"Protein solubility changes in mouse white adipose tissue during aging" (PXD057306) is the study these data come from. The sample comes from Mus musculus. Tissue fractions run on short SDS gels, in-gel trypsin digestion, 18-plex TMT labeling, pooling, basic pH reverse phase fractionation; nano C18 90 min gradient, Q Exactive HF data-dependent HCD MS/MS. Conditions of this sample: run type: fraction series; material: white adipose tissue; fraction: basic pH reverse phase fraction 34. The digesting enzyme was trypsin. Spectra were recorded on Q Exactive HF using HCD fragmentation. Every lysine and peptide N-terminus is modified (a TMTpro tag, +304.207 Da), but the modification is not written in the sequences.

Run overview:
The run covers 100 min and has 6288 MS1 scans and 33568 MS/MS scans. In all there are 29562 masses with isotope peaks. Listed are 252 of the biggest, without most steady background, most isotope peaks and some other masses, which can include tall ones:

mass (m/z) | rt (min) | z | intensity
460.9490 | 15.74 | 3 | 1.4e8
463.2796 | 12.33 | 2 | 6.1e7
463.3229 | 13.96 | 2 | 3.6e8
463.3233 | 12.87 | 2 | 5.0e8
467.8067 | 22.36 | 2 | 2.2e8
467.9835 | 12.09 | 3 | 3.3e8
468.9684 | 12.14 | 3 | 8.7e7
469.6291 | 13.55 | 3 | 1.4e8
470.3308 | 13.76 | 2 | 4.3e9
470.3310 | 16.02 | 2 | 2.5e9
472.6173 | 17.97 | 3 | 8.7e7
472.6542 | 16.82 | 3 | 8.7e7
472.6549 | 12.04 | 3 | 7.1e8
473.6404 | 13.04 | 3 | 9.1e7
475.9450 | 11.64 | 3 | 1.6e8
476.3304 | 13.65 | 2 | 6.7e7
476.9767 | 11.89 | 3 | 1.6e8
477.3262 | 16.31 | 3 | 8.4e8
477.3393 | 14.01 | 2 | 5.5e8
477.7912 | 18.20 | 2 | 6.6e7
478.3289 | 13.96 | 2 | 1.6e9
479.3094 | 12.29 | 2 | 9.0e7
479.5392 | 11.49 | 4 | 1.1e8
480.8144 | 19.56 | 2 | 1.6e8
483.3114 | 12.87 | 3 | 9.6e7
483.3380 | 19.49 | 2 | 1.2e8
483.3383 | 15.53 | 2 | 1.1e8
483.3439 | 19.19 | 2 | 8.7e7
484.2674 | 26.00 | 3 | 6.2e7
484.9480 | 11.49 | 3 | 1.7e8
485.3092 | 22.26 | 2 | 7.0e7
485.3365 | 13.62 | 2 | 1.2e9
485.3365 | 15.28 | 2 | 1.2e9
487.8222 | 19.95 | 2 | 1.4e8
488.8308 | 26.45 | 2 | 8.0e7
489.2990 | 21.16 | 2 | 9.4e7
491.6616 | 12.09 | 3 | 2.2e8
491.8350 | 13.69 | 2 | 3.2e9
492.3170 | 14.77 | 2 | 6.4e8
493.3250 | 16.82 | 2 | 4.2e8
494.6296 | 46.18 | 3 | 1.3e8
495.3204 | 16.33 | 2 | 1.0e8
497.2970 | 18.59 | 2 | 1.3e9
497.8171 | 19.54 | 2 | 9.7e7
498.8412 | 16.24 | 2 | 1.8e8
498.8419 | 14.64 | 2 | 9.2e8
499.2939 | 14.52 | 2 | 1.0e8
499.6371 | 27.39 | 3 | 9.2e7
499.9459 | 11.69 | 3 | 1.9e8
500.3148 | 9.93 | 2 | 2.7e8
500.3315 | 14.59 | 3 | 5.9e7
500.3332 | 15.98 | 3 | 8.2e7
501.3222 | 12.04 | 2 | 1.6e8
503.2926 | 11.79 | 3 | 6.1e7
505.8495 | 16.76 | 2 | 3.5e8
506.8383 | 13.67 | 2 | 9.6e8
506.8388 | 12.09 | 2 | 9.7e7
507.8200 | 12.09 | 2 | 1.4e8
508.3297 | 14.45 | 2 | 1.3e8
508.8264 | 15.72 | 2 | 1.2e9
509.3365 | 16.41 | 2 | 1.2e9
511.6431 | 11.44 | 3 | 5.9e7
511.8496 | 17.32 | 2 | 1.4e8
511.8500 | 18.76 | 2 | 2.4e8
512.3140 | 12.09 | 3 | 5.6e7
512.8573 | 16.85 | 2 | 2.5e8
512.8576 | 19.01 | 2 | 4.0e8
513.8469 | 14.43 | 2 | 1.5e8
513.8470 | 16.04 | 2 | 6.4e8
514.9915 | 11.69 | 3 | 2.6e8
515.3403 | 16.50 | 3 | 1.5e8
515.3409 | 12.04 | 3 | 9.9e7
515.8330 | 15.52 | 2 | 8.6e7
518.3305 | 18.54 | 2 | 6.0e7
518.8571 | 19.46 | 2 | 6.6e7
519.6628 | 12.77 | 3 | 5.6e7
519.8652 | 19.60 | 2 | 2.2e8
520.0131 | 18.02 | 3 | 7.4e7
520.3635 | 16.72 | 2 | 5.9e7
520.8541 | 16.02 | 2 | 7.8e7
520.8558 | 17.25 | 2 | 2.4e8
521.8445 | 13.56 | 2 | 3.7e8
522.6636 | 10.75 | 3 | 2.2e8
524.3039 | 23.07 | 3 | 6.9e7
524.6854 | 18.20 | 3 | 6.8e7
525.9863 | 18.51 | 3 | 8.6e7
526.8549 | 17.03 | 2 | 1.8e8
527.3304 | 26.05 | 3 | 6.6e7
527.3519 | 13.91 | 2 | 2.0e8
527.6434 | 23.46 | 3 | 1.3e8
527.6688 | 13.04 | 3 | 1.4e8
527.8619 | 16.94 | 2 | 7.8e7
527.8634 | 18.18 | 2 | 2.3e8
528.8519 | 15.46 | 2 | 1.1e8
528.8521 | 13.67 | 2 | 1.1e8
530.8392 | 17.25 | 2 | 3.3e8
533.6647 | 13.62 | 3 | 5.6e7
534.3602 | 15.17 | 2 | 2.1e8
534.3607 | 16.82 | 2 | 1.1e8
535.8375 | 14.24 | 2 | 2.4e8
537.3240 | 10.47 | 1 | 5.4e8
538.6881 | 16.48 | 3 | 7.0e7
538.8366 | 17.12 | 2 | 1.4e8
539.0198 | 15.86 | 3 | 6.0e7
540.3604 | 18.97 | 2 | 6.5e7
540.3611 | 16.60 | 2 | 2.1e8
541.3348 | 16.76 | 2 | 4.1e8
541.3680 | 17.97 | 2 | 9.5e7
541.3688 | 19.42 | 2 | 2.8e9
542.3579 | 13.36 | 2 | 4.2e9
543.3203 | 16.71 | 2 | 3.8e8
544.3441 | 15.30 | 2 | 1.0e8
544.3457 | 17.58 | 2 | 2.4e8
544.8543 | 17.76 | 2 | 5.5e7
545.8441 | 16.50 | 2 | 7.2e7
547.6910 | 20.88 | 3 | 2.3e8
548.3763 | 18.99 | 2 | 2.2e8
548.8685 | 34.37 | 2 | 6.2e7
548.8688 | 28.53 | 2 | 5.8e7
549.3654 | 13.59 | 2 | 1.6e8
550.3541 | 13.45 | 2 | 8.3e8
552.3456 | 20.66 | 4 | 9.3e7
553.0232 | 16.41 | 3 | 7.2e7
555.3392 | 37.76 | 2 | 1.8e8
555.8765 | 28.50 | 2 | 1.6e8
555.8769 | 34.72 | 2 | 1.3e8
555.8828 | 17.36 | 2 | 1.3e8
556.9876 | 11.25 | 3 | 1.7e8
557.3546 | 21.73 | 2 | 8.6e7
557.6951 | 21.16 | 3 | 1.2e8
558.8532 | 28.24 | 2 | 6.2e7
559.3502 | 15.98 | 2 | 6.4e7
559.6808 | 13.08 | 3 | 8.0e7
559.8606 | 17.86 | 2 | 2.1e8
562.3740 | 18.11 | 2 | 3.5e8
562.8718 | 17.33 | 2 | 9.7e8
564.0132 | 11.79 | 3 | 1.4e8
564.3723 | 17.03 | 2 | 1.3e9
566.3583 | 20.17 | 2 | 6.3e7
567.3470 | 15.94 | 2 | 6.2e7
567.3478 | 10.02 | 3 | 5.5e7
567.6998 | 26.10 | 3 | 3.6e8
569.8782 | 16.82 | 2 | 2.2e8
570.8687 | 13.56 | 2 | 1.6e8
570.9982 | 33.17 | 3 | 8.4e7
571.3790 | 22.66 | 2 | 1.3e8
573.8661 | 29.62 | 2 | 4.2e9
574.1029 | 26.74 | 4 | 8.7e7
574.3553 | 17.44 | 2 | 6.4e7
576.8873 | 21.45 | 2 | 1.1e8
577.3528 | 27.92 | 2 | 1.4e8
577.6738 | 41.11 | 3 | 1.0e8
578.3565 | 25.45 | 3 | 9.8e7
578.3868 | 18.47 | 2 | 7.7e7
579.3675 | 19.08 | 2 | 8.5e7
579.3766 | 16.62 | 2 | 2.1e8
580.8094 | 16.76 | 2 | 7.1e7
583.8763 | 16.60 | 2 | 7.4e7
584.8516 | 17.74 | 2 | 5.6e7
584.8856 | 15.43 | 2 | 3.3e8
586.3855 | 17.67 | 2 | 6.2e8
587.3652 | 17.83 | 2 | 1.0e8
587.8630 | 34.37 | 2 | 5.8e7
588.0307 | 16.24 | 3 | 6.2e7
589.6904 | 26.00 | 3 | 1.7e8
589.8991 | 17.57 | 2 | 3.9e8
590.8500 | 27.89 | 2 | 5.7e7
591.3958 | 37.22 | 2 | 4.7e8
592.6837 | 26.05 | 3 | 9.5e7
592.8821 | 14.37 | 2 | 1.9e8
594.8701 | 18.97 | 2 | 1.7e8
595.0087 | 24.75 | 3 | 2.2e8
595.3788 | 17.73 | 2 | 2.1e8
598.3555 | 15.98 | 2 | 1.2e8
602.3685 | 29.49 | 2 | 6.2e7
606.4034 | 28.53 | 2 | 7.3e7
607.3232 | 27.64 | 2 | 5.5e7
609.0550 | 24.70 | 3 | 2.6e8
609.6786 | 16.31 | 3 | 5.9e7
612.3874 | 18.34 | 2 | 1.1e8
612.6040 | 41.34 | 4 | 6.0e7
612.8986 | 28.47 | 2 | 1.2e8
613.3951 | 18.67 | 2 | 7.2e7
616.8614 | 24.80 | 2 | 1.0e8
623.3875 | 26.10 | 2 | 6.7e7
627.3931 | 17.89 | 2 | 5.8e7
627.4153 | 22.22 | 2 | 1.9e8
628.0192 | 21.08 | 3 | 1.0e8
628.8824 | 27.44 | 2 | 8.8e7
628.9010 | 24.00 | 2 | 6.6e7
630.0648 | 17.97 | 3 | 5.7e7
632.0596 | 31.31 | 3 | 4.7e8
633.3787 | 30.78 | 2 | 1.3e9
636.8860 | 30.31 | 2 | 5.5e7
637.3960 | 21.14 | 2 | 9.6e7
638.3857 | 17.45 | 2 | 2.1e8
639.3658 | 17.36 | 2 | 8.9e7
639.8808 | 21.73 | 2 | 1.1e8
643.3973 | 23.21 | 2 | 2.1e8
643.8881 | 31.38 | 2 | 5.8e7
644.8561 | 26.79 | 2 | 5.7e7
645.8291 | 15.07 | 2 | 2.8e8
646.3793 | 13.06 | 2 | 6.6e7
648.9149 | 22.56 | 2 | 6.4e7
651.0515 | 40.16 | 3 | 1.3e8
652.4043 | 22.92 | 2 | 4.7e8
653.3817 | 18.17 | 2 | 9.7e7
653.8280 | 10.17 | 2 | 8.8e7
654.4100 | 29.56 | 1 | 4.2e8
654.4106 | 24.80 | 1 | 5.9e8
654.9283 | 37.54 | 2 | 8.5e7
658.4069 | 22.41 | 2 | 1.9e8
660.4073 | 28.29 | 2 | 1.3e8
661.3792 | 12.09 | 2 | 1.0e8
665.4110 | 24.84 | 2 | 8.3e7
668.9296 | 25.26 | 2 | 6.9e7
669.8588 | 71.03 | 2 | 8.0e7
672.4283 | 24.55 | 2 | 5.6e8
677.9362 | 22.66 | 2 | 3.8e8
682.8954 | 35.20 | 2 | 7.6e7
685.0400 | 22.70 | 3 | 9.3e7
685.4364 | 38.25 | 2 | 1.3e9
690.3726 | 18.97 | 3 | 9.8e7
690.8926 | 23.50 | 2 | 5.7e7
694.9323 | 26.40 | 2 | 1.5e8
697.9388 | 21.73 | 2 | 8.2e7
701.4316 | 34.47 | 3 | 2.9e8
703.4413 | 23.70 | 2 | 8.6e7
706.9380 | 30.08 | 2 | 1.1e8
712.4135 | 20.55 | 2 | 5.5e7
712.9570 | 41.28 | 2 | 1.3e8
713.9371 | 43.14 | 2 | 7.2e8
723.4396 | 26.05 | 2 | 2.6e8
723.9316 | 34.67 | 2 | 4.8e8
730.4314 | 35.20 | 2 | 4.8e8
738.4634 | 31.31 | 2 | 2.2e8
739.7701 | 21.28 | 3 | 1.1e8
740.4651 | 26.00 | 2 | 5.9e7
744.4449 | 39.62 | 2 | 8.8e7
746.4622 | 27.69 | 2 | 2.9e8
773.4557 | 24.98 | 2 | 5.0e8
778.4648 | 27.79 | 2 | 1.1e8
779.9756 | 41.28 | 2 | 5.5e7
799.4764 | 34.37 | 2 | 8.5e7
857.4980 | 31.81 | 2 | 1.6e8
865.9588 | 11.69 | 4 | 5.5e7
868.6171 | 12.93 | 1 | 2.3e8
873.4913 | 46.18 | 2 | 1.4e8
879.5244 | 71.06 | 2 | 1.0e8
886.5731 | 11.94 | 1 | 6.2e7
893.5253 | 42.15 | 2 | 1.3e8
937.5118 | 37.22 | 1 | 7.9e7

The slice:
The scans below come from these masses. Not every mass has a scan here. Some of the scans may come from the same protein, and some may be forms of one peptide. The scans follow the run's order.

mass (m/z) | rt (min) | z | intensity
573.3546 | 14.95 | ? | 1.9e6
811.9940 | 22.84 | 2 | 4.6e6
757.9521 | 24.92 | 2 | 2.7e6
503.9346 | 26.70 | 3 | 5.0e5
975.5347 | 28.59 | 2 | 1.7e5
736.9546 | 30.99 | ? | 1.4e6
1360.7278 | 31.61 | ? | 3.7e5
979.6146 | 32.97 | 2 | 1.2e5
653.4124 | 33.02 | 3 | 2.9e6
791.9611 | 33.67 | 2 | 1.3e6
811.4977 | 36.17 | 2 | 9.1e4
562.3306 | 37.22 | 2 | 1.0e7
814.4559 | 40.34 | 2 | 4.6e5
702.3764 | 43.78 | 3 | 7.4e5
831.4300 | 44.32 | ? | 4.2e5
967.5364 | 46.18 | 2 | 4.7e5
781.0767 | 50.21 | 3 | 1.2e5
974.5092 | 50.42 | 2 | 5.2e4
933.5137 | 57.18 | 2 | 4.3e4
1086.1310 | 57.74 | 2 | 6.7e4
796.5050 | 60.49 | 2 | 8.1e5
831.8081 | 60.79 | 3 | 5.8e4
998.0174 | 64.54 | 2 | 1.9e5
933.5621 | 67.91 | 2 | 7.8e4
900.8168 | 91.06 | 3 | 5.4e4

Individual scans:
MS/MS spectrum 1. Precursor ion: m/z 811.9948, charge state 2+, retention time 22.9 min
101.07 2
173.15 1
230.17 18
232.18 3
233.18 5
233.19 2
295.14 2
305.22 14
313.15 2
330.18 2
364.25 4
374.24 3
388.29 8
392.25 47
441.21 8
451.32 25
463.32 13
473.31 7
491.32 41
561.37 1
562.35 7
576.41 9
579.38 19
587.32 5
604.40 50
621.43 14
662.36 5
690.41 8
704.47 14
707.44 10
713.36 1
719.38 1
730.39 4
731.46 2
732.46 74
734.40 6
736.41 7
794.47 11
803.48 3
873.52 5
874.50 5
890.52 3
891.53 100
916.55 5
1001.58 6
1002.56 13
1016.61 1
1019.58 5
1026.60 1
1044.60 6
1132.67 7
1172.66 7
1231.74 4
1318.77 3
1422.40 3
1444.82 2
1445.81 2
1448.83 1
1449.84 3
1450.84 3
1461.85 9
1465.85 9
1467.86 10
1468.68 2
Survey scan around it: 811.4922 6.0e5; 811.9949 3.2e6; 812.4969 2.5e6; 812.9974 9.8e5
Best hit: SVLQPSQQK (confident, 99%)
From: Nck-associated protein 1 (Nckap1, P28660)
Identified fragments: 451.32: y1+; 579.38: y2+; 707.44: y3+; 794.47: y4+; 891.53: y5+; 1019.58: y6+; 1132.67: y7+; 1231.74: y8+; 392.25: b1+; 491.32: b2+; 604.40: b3+; 732.46: b4+; 916.55: b6+; 1044.60: b7+; 1172.66: b8+; 561.37: y2-H2O+; 562.35: y2-NH3+; 690.41: y3-NH3+; 873.52: y5-H2O+; 874.50: y5-NH3+; 1001.58: y6-H2O+; 1002.56: y6-NH3+; 473.31: b2-H2O+; 1026.60: b7-H2O+; 364.25: a1+; 463.32: a2+; 576.41: a3+; 704.47: a4+; 1016.61: a7+; 803.48: prec-NH3++; 295.14: int(QPS-H2O); 313.15: int(QPS); 441.21: int(QPSQ); 101.07: imm(Q); 305.22: whole tag

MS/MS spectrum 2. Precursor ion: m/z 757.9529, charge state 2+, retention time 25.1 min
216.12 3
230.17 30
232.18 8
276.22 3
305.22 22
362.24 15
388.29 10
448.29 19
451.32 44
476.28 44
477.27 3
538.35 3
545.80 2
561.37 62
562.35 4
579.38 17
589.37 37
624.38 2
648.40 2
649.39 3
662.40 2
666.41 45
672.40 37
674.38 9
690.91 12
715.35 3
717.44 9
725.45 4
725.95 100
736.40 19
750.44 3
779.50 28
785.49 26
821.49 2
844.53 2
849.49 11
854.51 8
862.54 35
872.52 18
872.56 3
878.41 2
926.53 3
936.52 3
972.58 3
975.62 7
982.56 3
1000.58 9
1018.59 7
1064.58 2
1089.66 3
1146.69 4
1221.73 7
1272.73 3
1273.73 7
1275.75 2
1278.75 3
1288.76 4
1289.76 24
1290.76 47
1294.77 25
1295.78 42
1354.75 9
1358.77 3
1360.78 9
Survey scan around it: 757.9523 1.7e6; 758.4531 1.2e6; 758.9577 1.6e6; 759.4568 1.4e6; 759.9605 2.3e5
Best hit: GNIM(+15.99)LSQK (confident, 99%)
From: Peroxisomal multifunctional enzyme type 2 (Hsd17b4, P51660)
Identified fragments: 451.32: y1+; 579.38: y2+; 666.41: y3+; 779.50: y4+; 926.53: y5+; 362.24: b1+; 476.28: b2+; 589.37: b3+; 736.40: b4+; 849.49: b5+; 936.52: b6+; 1064.58: b7+; 562.35: y2-NH3+; 648.40: y3-H2O+; 649.39: y3-NH3+; 862.54: y5-CH4SO+; 975.62: y6-CH4SO+; 1089.66: y7-CH4SO+; 672.40: b4-CH4SO+; 785.49: b5-CH4SO+; 872.52: b6-CH4SO+; 1000.58: b7-CH4SO+; 448.29: a2+; 561.37: a3+; 821.49: a5+; 725.95: prec-CH4SO++; 305.22: whole tag

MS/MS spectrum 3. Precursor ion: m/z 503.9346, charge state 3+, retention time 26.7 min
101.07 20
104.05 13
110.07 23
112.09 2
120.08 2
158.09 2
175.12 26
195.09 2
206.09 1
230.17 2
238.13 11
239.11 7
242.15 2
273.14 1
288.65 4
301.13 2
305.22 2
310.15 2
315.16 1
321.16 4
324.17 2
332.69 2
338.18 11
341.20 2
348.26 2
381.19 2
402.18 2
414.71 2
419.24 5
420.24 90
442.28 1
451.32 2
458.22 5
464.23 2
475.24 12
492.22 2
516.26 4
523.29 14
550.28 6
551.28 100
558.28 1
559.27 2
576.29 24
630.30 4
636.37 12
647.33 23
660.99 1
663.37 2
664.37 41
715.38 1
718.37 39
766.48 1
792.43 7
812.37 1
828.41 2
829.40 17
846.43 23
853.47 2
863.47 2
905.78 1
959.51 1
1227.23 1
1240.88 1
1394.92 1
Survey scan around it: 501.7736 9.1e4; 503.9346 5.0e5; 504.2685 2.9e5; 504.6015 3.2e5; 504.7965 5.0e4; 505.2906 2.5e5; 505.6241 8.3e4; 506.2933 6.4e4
Best hit: DMLQAATHYR (confident, 99%)
From: Nuclear pore complex protein Nup133 (Nup133, Q8R0G9)
Identified fragments: 175.12: y1+; 338.18: y2+; 475.24: y3+; 238.13: y3++; 576.29: y4+; 288.65: y4++; 647.33: y5+; 324.17: y5++; 718.37: y6+; 846.43: y7+; 959.51: y8+; 420.24: b1+; 551.28: b2+; 664.37: b3+; 792.43: b4+; 863.47: b5+; 158.09: y1-NH3+; 321.16: y2-NH3+; 458.22: y3-NH3+; 558.28: y4-H2O+; 559.27: y4-NH3+; 630.30: y5-NH3+; 315.16: y5-H2O++; 828.41: y7-H2O+; 829.40: y7-NH3+; 414.71: y7-H2O++; 523.29: a2+; 636.37: a3+; 239.11: int(TH); 242.15: int(LQ); 273.14: int(HY-CO); 301.13: int(HY); 310.15: int(ATH); 381.19: int(AATH); 402.18: int(THY); 101.07: imm(Q); 104.05: imm(M); 110.07: imm(H); 112.09: imm(R-NH3); 305.22: whole tag

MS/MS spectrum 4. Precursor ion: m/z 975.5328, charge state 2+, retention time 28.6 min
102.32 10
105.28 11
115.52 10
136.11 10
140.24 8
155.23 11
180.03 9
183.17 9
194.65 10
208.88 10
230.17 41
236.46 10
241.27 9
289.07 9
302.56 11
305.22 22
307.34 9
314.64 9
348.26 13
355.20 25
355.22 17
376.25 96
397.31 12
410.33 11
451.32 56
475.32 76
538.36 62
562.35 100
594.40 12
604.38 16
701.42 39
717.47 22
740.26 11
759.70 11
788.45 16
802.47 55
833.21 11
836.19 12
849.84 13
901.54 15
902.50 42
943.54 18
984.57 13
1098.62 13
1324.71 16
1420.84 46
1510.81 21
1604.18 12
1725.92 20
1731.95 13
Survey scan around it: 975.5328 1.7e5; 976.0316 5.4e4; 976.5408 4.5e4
Best hit: AVSPENM(+15.99)VTYSK (confident, 99%)
From: OX-2 membrane glycoprotein (Cd200, O54901)
Identified fragments: 451.32: y1+; 538.36: y2+; 701.42: y3+; 802.47: y4+; 901.54: y5+; 376.25: b1+; 475.32: b2+; 562.35: b3+; 788.45: b5+; 902.50: b6+; 984.57: y6-CH4SO+; 1098.62: y7-CH4SO+; 1324.71: y9-CH4SO+; 1510.81: y11-CH4SO+; 348.26: a1+; 943.54: prec-CH4SO++; 305.22: whole tag

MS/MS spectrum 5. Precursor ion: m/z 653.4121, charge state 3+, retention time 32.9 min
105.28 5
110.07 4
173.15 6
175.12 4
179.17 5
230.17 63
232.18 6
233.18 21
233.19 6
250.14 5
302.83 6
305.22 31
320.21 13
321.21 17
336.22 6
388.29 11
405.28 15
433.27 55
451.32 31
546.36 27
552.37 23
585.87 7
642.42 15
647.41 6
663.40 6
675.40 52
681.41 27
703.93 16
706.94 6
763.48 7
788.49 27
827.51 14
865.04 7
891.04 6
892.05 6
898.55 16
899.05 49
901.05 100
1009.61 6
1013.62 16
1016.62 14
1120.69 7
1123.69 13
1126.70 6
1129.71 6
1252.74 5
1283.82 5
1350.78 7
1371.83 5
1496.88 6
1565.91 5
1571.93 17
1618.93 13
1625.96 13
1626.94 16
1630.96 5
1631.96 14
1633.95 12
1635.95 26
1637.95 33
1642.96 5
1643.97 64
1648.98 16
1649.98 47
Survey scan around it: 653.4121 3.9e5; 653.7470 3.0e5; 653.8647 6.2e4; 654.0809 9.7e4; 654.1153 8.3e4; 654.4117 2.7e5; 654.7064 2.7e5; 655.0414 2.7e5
Best hit: QLELGKETK (confident, 99%)
From: Alpha-1-acid glycoprotein 1 (Orm1, Q60590)
Identified fragments: 451.32: y1+; 552.37: y2+; 681.41: y3+; 585.87: y5++; 1283.82: y6+; 642.42: y6++; 706.94: y7++; 763.48: y8++; 433.27: b1+; 546.36: b2+; 675.40: b3+; 788.49: b4+; 703.93: b7++; 663.40: y3-H2O+; 405.28: a1+; 647.41: prec-H2O+++; 305.22: whole tag

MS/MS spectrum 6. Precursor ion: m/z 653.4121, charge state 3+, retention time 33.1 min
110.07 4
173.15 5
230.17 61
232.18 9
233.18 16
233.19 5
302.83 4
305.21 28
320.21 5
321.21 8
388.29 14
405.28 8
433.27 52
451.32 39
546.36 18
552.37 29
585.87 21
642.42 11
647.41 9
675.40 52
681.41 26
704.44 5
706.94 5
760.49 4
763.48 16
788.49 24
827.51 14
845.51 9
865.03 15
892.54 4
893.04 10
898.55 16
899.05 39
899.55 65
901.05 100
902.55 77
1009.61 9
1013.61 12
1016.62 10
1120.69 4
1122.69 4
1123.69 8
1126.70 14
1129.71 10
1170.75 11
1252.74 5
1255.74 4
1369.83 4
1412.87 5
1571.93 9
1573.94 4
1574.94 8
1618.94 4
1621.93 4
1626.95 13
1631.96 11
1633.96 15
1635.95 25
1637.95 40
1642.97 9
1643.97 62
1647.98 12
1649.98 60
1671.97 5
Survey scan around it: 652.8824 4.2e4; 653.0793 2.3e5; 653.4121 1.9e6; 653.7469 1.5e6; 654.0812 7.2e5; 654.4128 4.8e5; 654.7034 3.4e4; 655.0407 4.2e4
The same precursor as scan 5 and at about the same time. Recurring here: that scan's b4+, y1+, y2+, y3+, y5++, y6++, y7++ and y8++.
Best hit: QLELGKETK (confident, 99%)
From: Alpha-1-acid glycoprotein 1 (Orm1, Q60590)
Identified fragments: 451.32: y1+; 552.37: y2+; 681.41: y3+; 1170.75: y5+; 585.87: y5++; 642.42: y6++; 1412.87: y7+; 706.94: y7++; 763.48: y8++; 433.27: b1+; 546.36: b2+; 675.40: b3+; 788.49: b4+; 845.51: b5+; 405.28: a1+; 760.49: a4+; 647.41: prec-H2O+++; 305.21: whole tag

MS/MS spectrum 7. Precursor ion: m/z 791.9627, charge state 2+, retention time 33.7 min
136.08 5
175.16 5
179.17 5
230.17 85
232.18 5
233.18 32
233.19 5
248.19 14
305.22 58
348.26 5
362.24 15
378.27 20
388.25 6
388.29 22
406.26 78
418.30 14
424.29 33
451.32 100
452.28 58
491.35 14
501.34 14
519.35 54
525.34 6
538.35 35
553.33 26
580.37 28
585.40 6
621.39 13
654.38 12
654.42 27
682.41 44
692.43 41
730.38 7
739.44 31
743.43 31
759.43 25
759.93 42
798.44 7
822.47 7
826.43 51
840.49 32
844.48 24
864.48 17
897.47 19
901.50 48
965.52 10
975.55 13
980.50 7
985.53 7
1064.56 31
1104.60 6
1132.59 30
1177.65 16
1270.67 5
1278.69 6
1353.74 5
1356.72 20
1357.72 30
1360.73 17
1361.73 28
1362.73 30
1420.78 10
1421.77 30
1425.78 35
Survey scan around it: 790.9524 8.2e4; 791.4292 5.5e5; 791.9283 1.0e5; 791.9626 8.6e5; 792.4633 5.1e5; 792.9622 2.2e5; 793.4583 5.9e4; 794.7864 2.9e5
Best hit: TLYGTYEK (fairly confident, 90%)
From: Immunity-related GTPase family M protein 1 (Irgm1, Q60766)
Identified fragments: 451.32: y1+; 580.37: y2+; 743.43: y3+; 844.48: y4+; 901.50: y5+; 1064.56: y6+; 1177.65: y7+; 406.26: b1+; 519.35: b2+; 682.41: b3+; 739.44: b4+; 840.49: b5+; 1132.59: b7+; 501.34: b2-H2O+; 822.47: b5-H2O+; 985.53: b6-H2O+; 378.27: a1+; 491.35: a2+; 654.42: a3+; 1104.60: a7+; 136.08: imm(Y); 305.22: whole tag

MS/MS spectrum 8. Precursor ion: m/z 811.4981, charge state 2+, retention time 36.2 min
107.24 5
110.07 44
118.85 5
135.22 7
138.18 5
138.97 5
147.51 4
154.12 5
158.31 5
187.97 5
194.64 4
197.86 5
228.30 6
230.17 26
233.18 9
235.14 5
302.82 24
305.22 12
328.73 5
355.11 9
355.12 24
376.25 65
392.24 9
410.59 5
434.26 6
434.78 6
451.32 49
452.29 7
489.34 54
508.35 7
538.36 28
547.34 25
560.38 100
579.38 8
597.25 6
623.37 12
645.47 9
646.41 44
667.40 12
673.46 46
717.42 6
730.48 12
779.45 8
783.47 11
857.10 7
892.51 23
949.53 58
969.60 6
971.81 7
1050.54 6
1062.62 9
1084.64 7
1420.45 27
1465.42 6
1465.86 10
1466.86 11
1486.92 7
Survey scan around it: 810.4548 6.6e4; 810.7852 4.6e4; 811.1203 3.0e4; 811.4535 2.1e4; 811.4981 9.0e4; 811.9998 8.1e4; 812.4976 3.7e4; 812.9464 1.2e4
Best hit: ALAIGPQESK (confident, 99%)
From: Rab11 family-interacting protein 5 (Rab11fip5, Q6ZQ33)
Identified fragments: 451.32: y1+; 538.36: y2+; 667.40: y3+; 892.51: y5+; 949.53: y6+; 1062.62: y7+; 376.25: b1+; 489.34: b2+; 560.38: b3+; 673.46: b4+; 730.48: b5+; 1084.64: b8+; 645.47: a4+; 305.22: whole tag

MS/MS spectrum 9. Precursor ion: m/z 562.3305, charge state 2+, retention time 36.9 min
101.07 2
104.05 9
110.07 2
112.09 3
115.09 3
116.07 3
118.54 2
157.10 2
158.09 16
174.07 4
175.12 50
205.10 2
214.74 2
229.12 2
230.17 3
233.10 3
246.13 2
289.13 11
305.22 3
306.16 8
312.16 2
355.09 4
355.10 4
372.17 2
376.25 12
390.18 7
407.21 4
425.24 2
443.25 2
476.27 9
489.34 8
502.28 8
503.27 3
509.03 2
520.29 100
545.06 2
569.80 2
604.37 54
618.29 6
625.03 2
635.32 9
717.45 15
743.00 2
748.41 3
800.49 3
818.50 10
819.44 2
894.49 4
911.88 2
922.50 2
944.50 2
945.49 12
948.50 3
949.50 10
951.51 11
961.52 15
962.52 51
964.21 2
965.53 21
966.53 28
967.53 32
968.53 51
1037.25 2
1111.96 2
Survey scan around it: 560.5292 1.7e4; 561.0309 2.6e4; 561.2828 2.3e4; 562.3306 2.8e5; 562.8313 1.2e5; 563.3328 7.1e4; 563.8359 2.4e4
Best hit: ALDLTMR (confident, 99%)
From: Cytochrome b-c1 complex subunit 7 (Uqcrb, Q9D855)
Identified fragments: 175.12: y1+; 306.16: y2+; 407.21: y3+; 520.29: y4+; 635.32: y5+; 748.41: y6+; 376.25: b1+; 489.34: b2+; 604.37: b3+; 717.45: b4+; 818.50: b5+; 158.09: y1-NH3+; 289.13: y2-NH3+; 390.18: y3-NH3+; 502.28: y4-H2O+; 503.27: y4-NH3+; 618.29: y5-NH3+; 800.49: b5-H2O+; 205.10: int(TM-CO); 229.12: int(LD); 233.10: int(TM); 443.25: int(LDLT); 104.05: imm(M); 112.09: imm(R-NH3); 305.22: whole tag

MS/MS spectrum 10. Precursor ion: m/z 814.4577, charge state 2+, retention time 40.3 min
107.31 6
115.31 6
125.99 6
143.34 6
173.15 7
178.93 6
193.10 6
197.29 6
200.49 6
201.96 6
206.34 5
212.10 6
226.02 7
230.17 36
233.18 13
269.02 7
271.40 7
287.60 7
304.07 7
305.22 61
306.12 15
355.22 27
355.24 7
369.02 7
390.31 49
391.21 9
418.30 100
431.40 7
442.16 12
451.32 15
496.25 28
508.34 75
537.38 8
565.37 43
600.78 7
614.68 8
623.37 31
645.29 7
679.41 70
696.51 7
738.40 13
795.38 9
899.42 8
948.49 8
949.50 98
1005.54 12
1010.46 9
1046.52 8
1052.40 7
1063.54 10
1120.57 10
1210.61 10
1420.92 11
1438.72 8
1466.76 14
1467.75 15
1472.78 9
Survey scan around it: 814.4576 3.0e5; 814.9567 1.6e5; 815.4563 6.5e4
Best hit: LFNPNDDGK (confident, 99%)
From: N-alpha-acetyltransferase 15, NatA auxiliary subunit (Naa15, Q80UM3)
Identified fragments: 451.32: y1+; 508.34: y2+; 623.37: y3+; 738.40: y4+; 949.50: y6+; 1063.54: y7+; 1210.61: y8+; 418.30: b1+; 565.37: b2+; 679.41: b3+; 1005.54: b6+; 1120.57: b7+; 1046.52: y7-NH3+; 390.31: a1+; 537.38: a2+; 212.10: int(NP); 442.16: int(PNDD); 305.22: whole tag

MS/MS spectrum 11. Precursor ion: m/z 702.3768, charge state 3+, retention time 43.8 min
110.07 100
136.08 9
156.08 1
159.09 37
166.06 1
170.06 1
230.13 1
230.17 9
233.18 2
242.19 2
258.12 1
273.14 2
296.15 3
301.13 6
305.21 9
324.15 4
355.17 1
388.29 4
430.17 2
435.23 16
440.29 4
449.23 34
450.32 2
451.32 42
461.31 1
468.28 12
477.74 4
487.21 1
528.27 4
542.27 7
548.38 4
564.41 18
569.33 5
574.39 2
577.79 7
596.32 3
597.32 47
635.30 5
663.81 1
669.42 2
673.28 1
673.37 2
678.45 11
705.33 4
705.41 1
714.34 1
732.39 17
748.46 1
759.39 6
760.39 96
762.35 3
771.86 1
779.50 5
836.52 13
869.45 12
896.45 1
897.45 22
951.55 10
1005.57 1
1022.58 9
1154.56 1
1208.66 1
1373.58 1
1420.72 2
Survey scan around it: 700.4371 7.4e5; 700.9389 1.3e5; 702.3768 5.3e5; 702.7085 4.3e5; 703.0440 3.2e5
Best hit: YEYHWADGTNIK (confident, 99%)
From: MOB kinase activator 1A (Mob1a, Q921Y0) (or a close relative)
Identified fragments: 451.32: y1+; 564.41: y2+; 678.45: y3+; 779.50: y4+; 836.52: y5+; 951.55: y6+; 1022.58: y7+; 1208.66: y8+; 673.37: y9++; 468.28: b1+; 597.32: b2+; 760.39: b3+; 897.45: b4+; 449.23: b4++; 542.27: b5++; 1154.56: b6+; 577.79: b6++; 635.30: b7++; 663.81: b8++; 714.34: b9++; 1005.57: y7-NH3+; 596.32: y8-NH3++; 705.33: b9-H2O++; 762.35: b10-H2O++; 440.29: a1+; 569.33: a2+; 732.39: a3+; 869.45: a4+; 230.13: int(WA-CO); 258.12: int(WA); 273.14: int(YH-CO); 296.15: int(HW-CO); 301.13: int(YH); 324.15: int(HW); 430.17: int(EYH); 487.21: int(YHW); 110.07: imm(H); 136.08: imm(Y); 159.09: imm(W); 305.21: whole tag

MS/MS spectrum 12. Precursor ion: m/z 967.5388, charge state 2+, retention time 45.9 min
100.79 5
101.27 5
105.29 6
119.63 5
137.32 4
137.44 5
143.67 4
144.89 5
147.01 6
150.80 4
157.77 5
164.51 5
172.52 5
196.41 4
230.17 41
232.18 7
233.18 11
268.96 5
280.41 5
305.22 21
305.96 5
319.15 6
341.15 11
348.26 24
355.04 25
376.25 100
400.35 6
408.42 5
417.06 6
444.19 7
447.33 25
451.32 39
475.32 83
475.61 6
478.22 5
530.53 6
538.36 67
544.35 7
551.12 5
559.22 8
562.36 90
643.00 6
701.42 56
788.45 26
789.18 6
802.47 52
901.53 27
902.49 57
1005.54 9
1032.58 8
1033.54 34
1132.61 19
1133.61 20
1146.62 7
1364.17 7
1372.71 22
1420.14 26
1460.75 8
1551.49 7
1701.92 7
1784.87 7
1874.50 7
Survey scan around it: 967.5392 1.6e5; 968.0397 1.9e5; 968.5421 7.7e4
Compared with scan 4, the neutral mass is about 15.99 Da lighter. Recurring here: scan 4's b3+, b5+, b6+, y1+, y2+, y3+, y4+ and y5+.
Best hit: AVSPENMVTYSK (confident, 99%)
From: OX-2 membrane glycoprotein (Cd200, O54901)
Identified fragments: 451.32: y1+; 538.36: y2+; 701.42: y3+; 802.47: y4+; 901.53: y5+; 1032.58: y6+; 1146.62: y7+; 1372.71: y9+; 376.25: b1+; 475.32: b2+; 562.36: b3+; 788.45: b5+; 902.49: b6+; 1033.54: b7+; 1132.61: b8+; 544.35: b3-H2O+; 348.26: a1+; 447.33: a2+; 1005.54: a7+; 341.15: int(PEN); 305.22: whole tag; 1133.61: b8+ 13C

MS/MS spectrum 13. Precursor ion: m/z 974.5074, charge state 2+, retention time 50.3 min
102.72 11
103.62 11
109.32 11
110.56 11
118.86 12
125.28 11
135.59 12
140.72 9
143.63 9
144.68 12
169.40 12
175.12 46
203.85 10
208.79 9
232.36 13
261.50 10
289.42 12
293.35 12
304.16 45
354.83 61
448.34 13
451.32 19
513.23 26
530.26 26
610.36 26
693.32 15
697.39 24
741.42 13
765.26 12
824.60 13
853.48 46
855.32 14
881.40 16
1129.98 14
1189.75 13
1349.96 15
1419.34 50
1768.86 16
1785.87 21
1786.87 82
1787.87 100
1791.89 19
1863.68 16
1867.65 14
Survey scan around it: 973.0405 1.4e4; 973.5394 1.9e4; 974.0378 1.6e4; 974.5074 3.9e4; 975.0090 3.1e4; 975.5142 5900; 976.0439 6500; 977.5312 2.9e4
Best hit: SAFSVGITTSYPEER (confident, 99%)
From: Complement C1q tumor necrosis factor-related protein 7 (C1qtnf7, Q8BVD7)
Identified fragments: 175.12: y1+; 304.16: y2+; 530.26: y4+; 693.32: y5+; 881.40: y7+; 610.36: b3+; 697.39: b4+; 853.48: b6+; 513.23: y4-NH3+

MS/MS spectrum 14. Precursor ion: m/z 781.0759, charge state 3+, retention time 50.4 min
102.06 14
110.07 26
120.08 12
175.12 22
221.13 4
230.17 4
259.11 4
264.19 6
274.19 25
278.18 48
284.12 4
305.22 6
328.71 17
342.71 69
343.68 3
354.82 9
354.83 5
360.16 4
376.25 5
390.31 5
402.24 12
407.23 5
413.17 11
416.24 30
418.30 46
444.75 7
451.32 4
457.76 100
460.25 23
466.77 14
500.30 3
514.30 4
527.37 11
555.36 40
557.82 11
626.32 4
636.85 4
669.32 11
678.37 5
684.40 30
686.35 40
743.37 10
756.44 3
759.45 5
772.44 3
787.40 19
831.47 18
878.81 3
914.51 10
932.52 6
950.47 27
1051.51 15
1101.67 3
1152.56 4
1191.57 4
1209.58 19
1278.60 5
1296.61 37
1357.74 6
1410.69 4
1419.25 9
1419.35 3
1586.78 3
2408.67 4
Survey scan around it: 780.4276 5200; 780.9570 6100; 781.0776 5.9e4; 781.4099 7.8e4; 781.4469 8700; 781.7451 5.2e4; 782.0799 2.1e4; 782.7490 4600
Best hit: LHEFTISGTTYTPEGEVR (confident, 99%)
From: Sarcoplasmic/endoplasmic reticulum calcium ATPase 3 (Atp2a3, Q64518)
Identified fragments: 175.12: y1+; 274.19: y2+; 460.25: y4+; 686.35: y6+; 343.68: y6++; 787.40: y7+; 950.47: y8+; 1051.51: y9+; 1152.56: y10+; 1209.58: y11+; 1296.61: y12+; 418.30: b1+; 555.36: b2+; 278.18: b2++; 684.40: b3+; 342.71: b3++; 831.47: b4+; 416.24: b4++; 932.52: b5+; 466.77: b5++; 669.32: y6-NH3+; 1191.57: y11-H2O+; 1278.60: y12-H2O+; 407.23: b4-H2O++; 914.51: b5-H2O+; 457.76: b5-H2O++; 514.30: b6-H2O++; 557.82: b7-H2O++; 636.85: b9-H2O++; 390.31: a1+; 527.37: a2+; 284.12: int(PEG); 413.17: int(PEGE); 102.06: imm(E); 110.07: imm(H); 120.08: imm(F); 305.22: whole tag

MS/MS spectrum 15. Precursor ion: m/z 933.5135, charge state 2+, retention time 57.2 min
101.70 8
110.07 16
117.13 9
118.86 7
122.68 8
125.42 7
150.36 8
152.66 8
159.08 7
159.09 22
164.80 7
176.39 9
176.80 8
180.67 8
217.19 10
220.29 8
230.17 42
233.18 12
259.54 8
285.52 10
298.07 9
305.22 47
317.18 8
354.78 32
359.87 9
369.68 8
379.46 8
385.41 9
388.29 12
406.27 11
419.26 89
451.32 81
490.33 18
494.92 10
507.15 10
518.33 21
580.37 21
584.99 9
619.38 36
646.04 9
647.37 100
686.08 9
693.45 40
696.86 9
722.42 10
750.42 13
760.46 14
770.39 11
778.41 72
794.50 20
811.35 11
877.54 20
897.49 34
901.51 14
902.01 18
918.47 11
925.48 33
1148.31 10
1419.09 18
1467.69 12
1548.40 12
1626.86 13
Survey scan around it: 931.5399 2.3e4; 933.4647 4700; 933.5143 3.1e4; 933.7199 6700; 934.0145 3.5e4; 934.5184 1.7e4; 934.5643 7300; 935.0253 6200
Best hit: NVEMFM(+15.99)TIEK (confident, 99%)
From: SWI/SNF complex subunit SMARCC2 (Smarcc2, Q6PDG5)
Identified fragments: 451.32: y1+; 580.37: y2+; 693.45: y3+; 794.50: y4+; 419.26: b1+; 518.33: b2+; 647.37: b3+; 778.41: b4+; 925.48: b5+; 877.54: y5-CH4SO+; 490.33: a2+; 619.38: a3+; 750.42: a4+; 897.49: a5+; 901.51: prec-CH4SO++; 305.22: whole tag; 902.01: prec-CH4SO++ 13C

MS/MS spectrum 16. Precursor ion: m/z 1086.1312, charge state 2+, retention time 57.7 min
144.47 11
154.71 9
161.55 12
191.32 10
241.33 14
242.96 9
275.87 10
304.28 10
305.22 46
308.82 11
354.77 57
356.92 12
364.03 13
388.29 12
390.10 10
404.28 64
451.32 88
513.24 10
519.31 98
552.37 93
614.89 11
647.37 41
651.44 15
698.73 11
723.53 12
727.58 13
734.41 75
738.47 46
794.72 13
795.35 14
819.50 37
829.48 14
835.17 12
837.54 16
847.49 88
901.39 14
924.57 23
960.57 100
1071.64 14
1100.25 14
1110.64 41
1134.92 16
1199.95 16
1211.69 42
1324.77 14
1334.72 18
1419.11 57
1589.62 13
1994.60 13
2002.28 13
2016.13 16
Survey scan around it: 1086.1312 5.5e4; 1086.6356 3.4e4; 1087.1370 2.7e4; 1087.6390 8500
Best hit: VDQSILTGESVSVTK (confident, 99%)
From: Sarcoplasmic/endoplasmic reticulum calcium ATPase 3 (Atp2a3, Q64518)
Identified fragments: 451.32: y1+; 552.37: y2+; 651.44: y3+; 738.47: y4+; 837.54: y5+; 924.57: y6+; 1110.64: y8+; 1211.69: y9+; 1324.77: y10+; 404.28: b1+; 519.31: b2+; 647.37: b3+; 734.41: b4+; 847.49: b5+; 960.57: b6+; 1334.72: b10+; 829.48: b5-H2O+; 819.50: a5+; 305.22: whole tag

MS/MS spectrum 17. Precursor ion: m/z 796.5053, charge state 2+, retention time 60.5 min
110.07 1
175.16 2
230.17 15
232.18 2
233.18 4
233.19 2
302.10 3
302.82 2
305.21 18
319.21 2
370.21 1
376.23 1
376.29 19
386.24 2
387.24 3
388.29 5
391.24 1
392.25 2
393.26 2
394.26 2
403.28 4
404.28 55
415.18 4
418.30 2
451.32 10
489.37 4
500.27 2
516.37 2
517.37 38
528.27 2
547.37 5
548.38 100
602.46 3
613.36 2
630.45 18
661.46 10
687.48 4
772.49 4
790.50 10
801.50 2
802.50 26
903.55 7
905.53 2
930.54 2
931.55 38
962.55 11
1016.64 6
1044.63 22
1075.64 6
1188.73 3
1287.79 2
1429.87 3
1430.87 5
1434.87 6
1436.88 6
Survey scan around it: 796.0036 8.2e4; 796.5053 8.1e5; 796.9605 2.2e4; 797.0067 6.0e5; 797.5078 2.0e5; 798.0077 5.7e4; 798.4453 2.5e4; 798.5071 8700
Best hit: VILGDELPK (confident, 99%)
From: Proteasome subunit beta type-9 (Psmb9, P28076)
Identified fragments: 451.32: y1+; 548.38: y2+; 661.46: y3+; 790.50: y4+; 905.53: y5+; 962.55: y6+; 1075.64: y7+; 1188.73: y8+; 404.28: b1+; 517.37: b2+; 630.45: b3+; 687.48: b4+; 802.50: b5+; 931.55: b6+; 1044.63: b7+; 772.49: y4-H2O+; 387.24: y4-NH3++; 376.29: a1+; 489.37: a2+; 602.46: a3+; 903.55: a6+; 1016.64: a7+; 302.10: int(GDE); 415.18: int(LGDE); 305.21: whole tag

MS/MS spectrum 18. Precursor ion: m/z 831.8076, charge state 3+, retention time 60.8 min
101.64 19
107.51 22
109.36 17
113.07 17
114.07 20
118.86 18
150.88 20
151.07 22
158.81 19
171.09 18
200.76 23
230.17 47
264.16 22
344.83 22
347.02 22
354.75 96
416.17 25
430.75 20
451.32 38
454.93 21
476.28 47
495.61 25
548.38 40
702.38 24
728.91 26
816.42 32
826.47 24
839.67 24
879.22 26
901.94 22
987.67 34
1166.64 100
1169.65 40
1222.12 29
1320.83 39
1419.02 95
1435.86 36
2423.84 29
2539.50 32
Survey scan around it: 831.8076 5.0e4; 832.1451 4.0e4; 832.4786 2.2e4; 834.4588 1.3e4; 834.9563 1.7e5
Best hit: GNPENIEDAYVAVIRPK (fairly confident, 95%)
From: Krev interaction trapped protein 1 (Krit1, Q6S5J6)
Identified fragments: 451.32: y1+; 548.38: y2+; 987.67: y6+; 1320.83: y9+; 1435.86: y10+; 476.28: b2+; 702.38: b4+; 816.42: b5+

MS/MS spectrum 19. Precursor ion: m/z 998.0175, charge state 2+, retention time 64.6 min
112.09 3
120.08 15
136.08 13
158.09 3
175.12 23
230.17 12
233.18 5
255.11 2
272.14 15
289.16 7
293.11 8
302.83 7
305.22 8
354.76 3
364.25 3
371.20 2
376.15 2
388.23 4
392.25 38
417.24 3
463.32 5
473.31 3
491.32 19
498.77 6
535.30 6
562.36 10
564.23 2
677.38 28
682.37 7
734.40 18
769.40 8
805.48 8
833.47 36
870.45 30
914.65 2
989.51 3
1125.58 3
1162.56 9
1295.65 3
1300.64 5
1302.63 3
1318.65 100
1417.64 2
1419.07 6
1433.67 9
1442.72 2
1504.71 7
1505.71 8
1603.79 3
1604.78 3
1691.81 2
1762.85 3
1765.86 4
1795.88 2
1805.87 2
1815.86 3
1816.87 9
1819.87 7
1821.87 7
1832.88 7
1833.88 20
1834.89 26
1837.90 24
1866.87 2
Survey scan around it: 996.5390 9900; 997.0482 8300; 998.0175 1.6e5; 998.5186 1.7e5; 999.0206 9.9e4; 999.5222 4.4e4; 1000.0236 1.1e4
Best hit: SVADGVYETSFFVNR (confident, 99%)
From: H-2 class II histocompatibility antigen, A-B alpha chain (H2-Aa, P14434)
Identified fragments: 175.12: y1+; 289.16: y2+; 388.23: y3+; 535.30: y4+; 682.37: y5+; 769.40: y6+; 870.45: y7+; 1162.56: y9+; 1318.65: y11+; 1433.67: y12+; 1504.71: y13+; 1603.79: y14+; 392.25: b1+; 491.32: b2+; 562.36: b3+; 677.38: b4+; 734.40: b5+; 833.47: b6+; 1125.58: b8+; 158.09: y1-NH3+; 272.14: y2-NH3+; 371.20: y3-NH3+; 1300.64: y11-H2O+; 473.31: b2-H2O+; 1295.65: b10-H2O+; 1442.72: b11-H2O+; 364.25: a1+; 463.32: a2+; 805.48: a6+; 989.51: prec-NH3++; 293.11: int(YE); 112.09: imm(R-NH3); 120.08: imm(F); 136.08: imm(Y); 305.22: whole tag; 1505.71: y13+ 13C; 1604.78: y14+ 13C

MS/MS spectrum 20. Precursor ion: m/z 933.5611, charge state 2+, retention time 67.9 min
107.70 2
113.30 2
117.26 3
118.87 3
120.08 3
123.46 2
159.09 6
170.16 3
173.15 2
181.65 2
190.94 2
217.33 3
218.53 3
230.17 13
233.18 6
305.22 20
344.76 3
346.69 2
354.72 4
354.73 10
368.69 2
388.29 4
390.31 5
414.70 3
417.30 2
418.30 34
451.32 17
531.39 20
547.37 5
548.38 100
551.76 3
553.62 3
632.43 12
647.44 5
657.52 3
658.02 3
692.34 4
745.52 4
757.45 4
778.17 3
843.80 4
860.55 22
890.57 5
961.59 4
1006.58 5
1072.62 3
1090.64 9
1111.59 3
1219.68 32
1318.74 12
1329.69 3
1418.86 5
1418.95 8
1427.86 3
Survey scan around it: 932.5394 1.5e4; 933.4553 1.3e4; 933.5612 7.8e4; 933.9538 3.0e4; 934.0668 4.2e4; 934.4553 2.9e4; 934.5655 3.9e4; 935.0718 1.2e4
Best hit: LLTLDTEEVPK (confident, 99%)
From: Tetraspanin-18 (Tspan18, Q80WR1)
Identified fragments: 451.32: y1+; 548.38: y2+; 647.44: y3+; 1006.58: y6+; 418.30: b1+; 531.39: b2+; 632.43: b3+; 745.52: b4+; 860.55: b5+; 961.59: b6+; 1090.64: b7+; 1219.68: b8+; 1318.74: b9+; 1072.62: b7-H2O+; 390.31: a1+; 305.22: whole tag

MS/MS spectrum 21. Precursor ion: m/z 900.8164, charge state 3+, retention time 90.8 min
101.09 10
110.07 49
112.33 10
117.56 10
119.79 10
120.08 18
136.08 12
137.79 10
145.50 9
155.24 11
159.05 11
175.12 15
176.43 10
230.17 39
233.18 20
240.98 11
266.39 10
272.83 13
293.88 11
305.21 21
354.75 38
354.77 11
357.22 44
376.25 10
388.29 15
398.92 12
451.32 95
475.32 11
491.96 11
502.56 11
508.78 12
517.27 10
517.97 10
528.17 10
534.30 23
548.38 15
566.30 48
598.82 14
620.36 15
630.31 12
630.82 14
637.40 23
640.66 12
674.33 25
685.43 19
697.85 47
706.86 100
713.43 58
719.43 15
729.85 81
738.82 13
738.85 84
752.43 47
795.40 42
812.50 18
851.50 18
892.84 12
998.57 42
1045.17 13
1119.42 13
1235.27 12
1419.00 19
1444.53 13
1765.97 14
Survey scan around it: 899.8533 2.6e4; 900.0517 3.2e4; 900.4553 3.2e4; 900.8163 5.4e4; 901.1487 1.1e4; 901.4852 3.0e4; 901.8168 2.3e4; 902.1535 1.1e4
Best hit: AVTHVGM(+15.99)DESEIIFVDWK (confident, 99%)
From: Alpha-1-acid glycoprotein 1 (Orm1, Q60590) (or a close relative)
Identified fragments: 451.32: y1+; 637.40: y2+; 752.43: y3+; 851.50: y4+; 998.57: y5+; 376.25: b1+; 475.32: b2+; 713.43: b4+; 357.22: b4++; 812.50: b5+; 508.78: b7++; 566.30: b8++; 630.82: b9++; 674.33: b10++; 738.85: b11++; 795.40: b12++; 729.85: b11-H2O++; 548.38: a3+; 110.07: imm(H); 120.08: imm(F); 305.21: whole tag

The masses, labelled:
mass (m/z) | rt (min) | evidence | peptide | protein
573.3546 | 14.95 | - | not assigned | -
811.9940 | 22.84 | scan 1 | SVLQPSQQK | Nckap1
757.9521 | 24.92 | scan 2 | GNIM(+15.99)LSQK | Hsd17b4
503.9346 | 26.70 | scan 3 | DMLQAATHYR | Nup133
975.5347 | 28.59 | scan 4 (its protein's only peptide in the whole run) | AVSPENM(+15.99)VTYSK | Cd200 (rests on one peptide)
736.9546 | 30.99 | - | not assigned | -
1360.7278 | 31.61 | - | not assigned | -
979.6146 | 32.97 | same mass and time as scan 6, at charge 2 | QLELGKETK | Orm1
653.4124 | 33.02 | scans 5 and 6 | QLELGKETK | Orm1
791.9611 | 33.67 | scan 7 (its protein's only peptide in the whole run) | TLYGTYEK | Irgm1 (rests on one peptide)
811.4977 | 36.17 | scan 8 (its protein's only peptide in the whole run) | ALAIGPQESK | Rab11fip5 (rests on one peptide)
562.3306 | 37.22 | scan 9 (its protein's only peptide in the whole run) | ALDLTMR | Uqcrb (rests on one peptide)
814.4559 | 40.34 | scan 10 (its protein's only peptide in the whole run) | LFNPNDDGK | Naa15 (rests on one peptide)
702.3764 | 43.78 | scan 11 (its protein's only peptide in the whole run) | YEYHWADGTNIK | Mob1a (or a close relative) (rests on one peptide)
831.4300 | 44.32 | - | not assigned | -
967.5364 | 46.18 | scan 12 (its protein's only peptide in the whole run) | AVSPENMVTYSK | Cd200 (rests on one peptide)
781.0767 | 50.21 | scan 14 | LHEFTISGTTYTPEGEVR | Atp2a3
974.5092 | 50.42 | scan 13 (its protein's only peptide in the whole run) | SAFSVGITTSYPEER | C1qtnf7 (rests on one peptide)
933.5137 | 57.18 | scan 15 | NVEMFM(+15.99)TIEK | Smarcc2
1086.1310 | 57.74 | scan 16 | VDQSILTGESVSVTK | Atp2a3
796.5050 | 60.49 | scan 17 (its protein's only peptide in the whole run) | VILGDELPK | Psmb9 (rests on one peptide)
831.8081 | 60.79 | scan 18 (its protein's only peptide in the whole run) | GNPENIEDAYVAVIRPK | Krit1 (rests on one peptide)
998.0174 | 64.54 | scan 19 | SVADGVYETSFFVNR | H2-Aa
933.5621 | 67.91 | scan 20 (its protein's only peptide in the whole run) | LLTLDTEEVPK | Tspan18 (rests on one peptide)
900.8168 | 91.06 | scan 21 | AVTHVGM(+15.99)DESEIIFVDWK | Orm1 (or a close relative)

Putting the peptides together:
- Scans 5, 6 and 21: 2 peptides of Alpha-1-acid glycoprotein 1 (Orm1, Q60590). These scans cover residues 163-180 and 191-199 of its 207 residues. 1 of the peptides could also come from a close relative.
- Scans 14 and 16: 2 peptides of Sarcoplasmic/endoplasmic reticulum calcium ATPase 3 (Atp2a3, Q64518). These scans cover residues 175-189 and 379-396 of its 999 residues.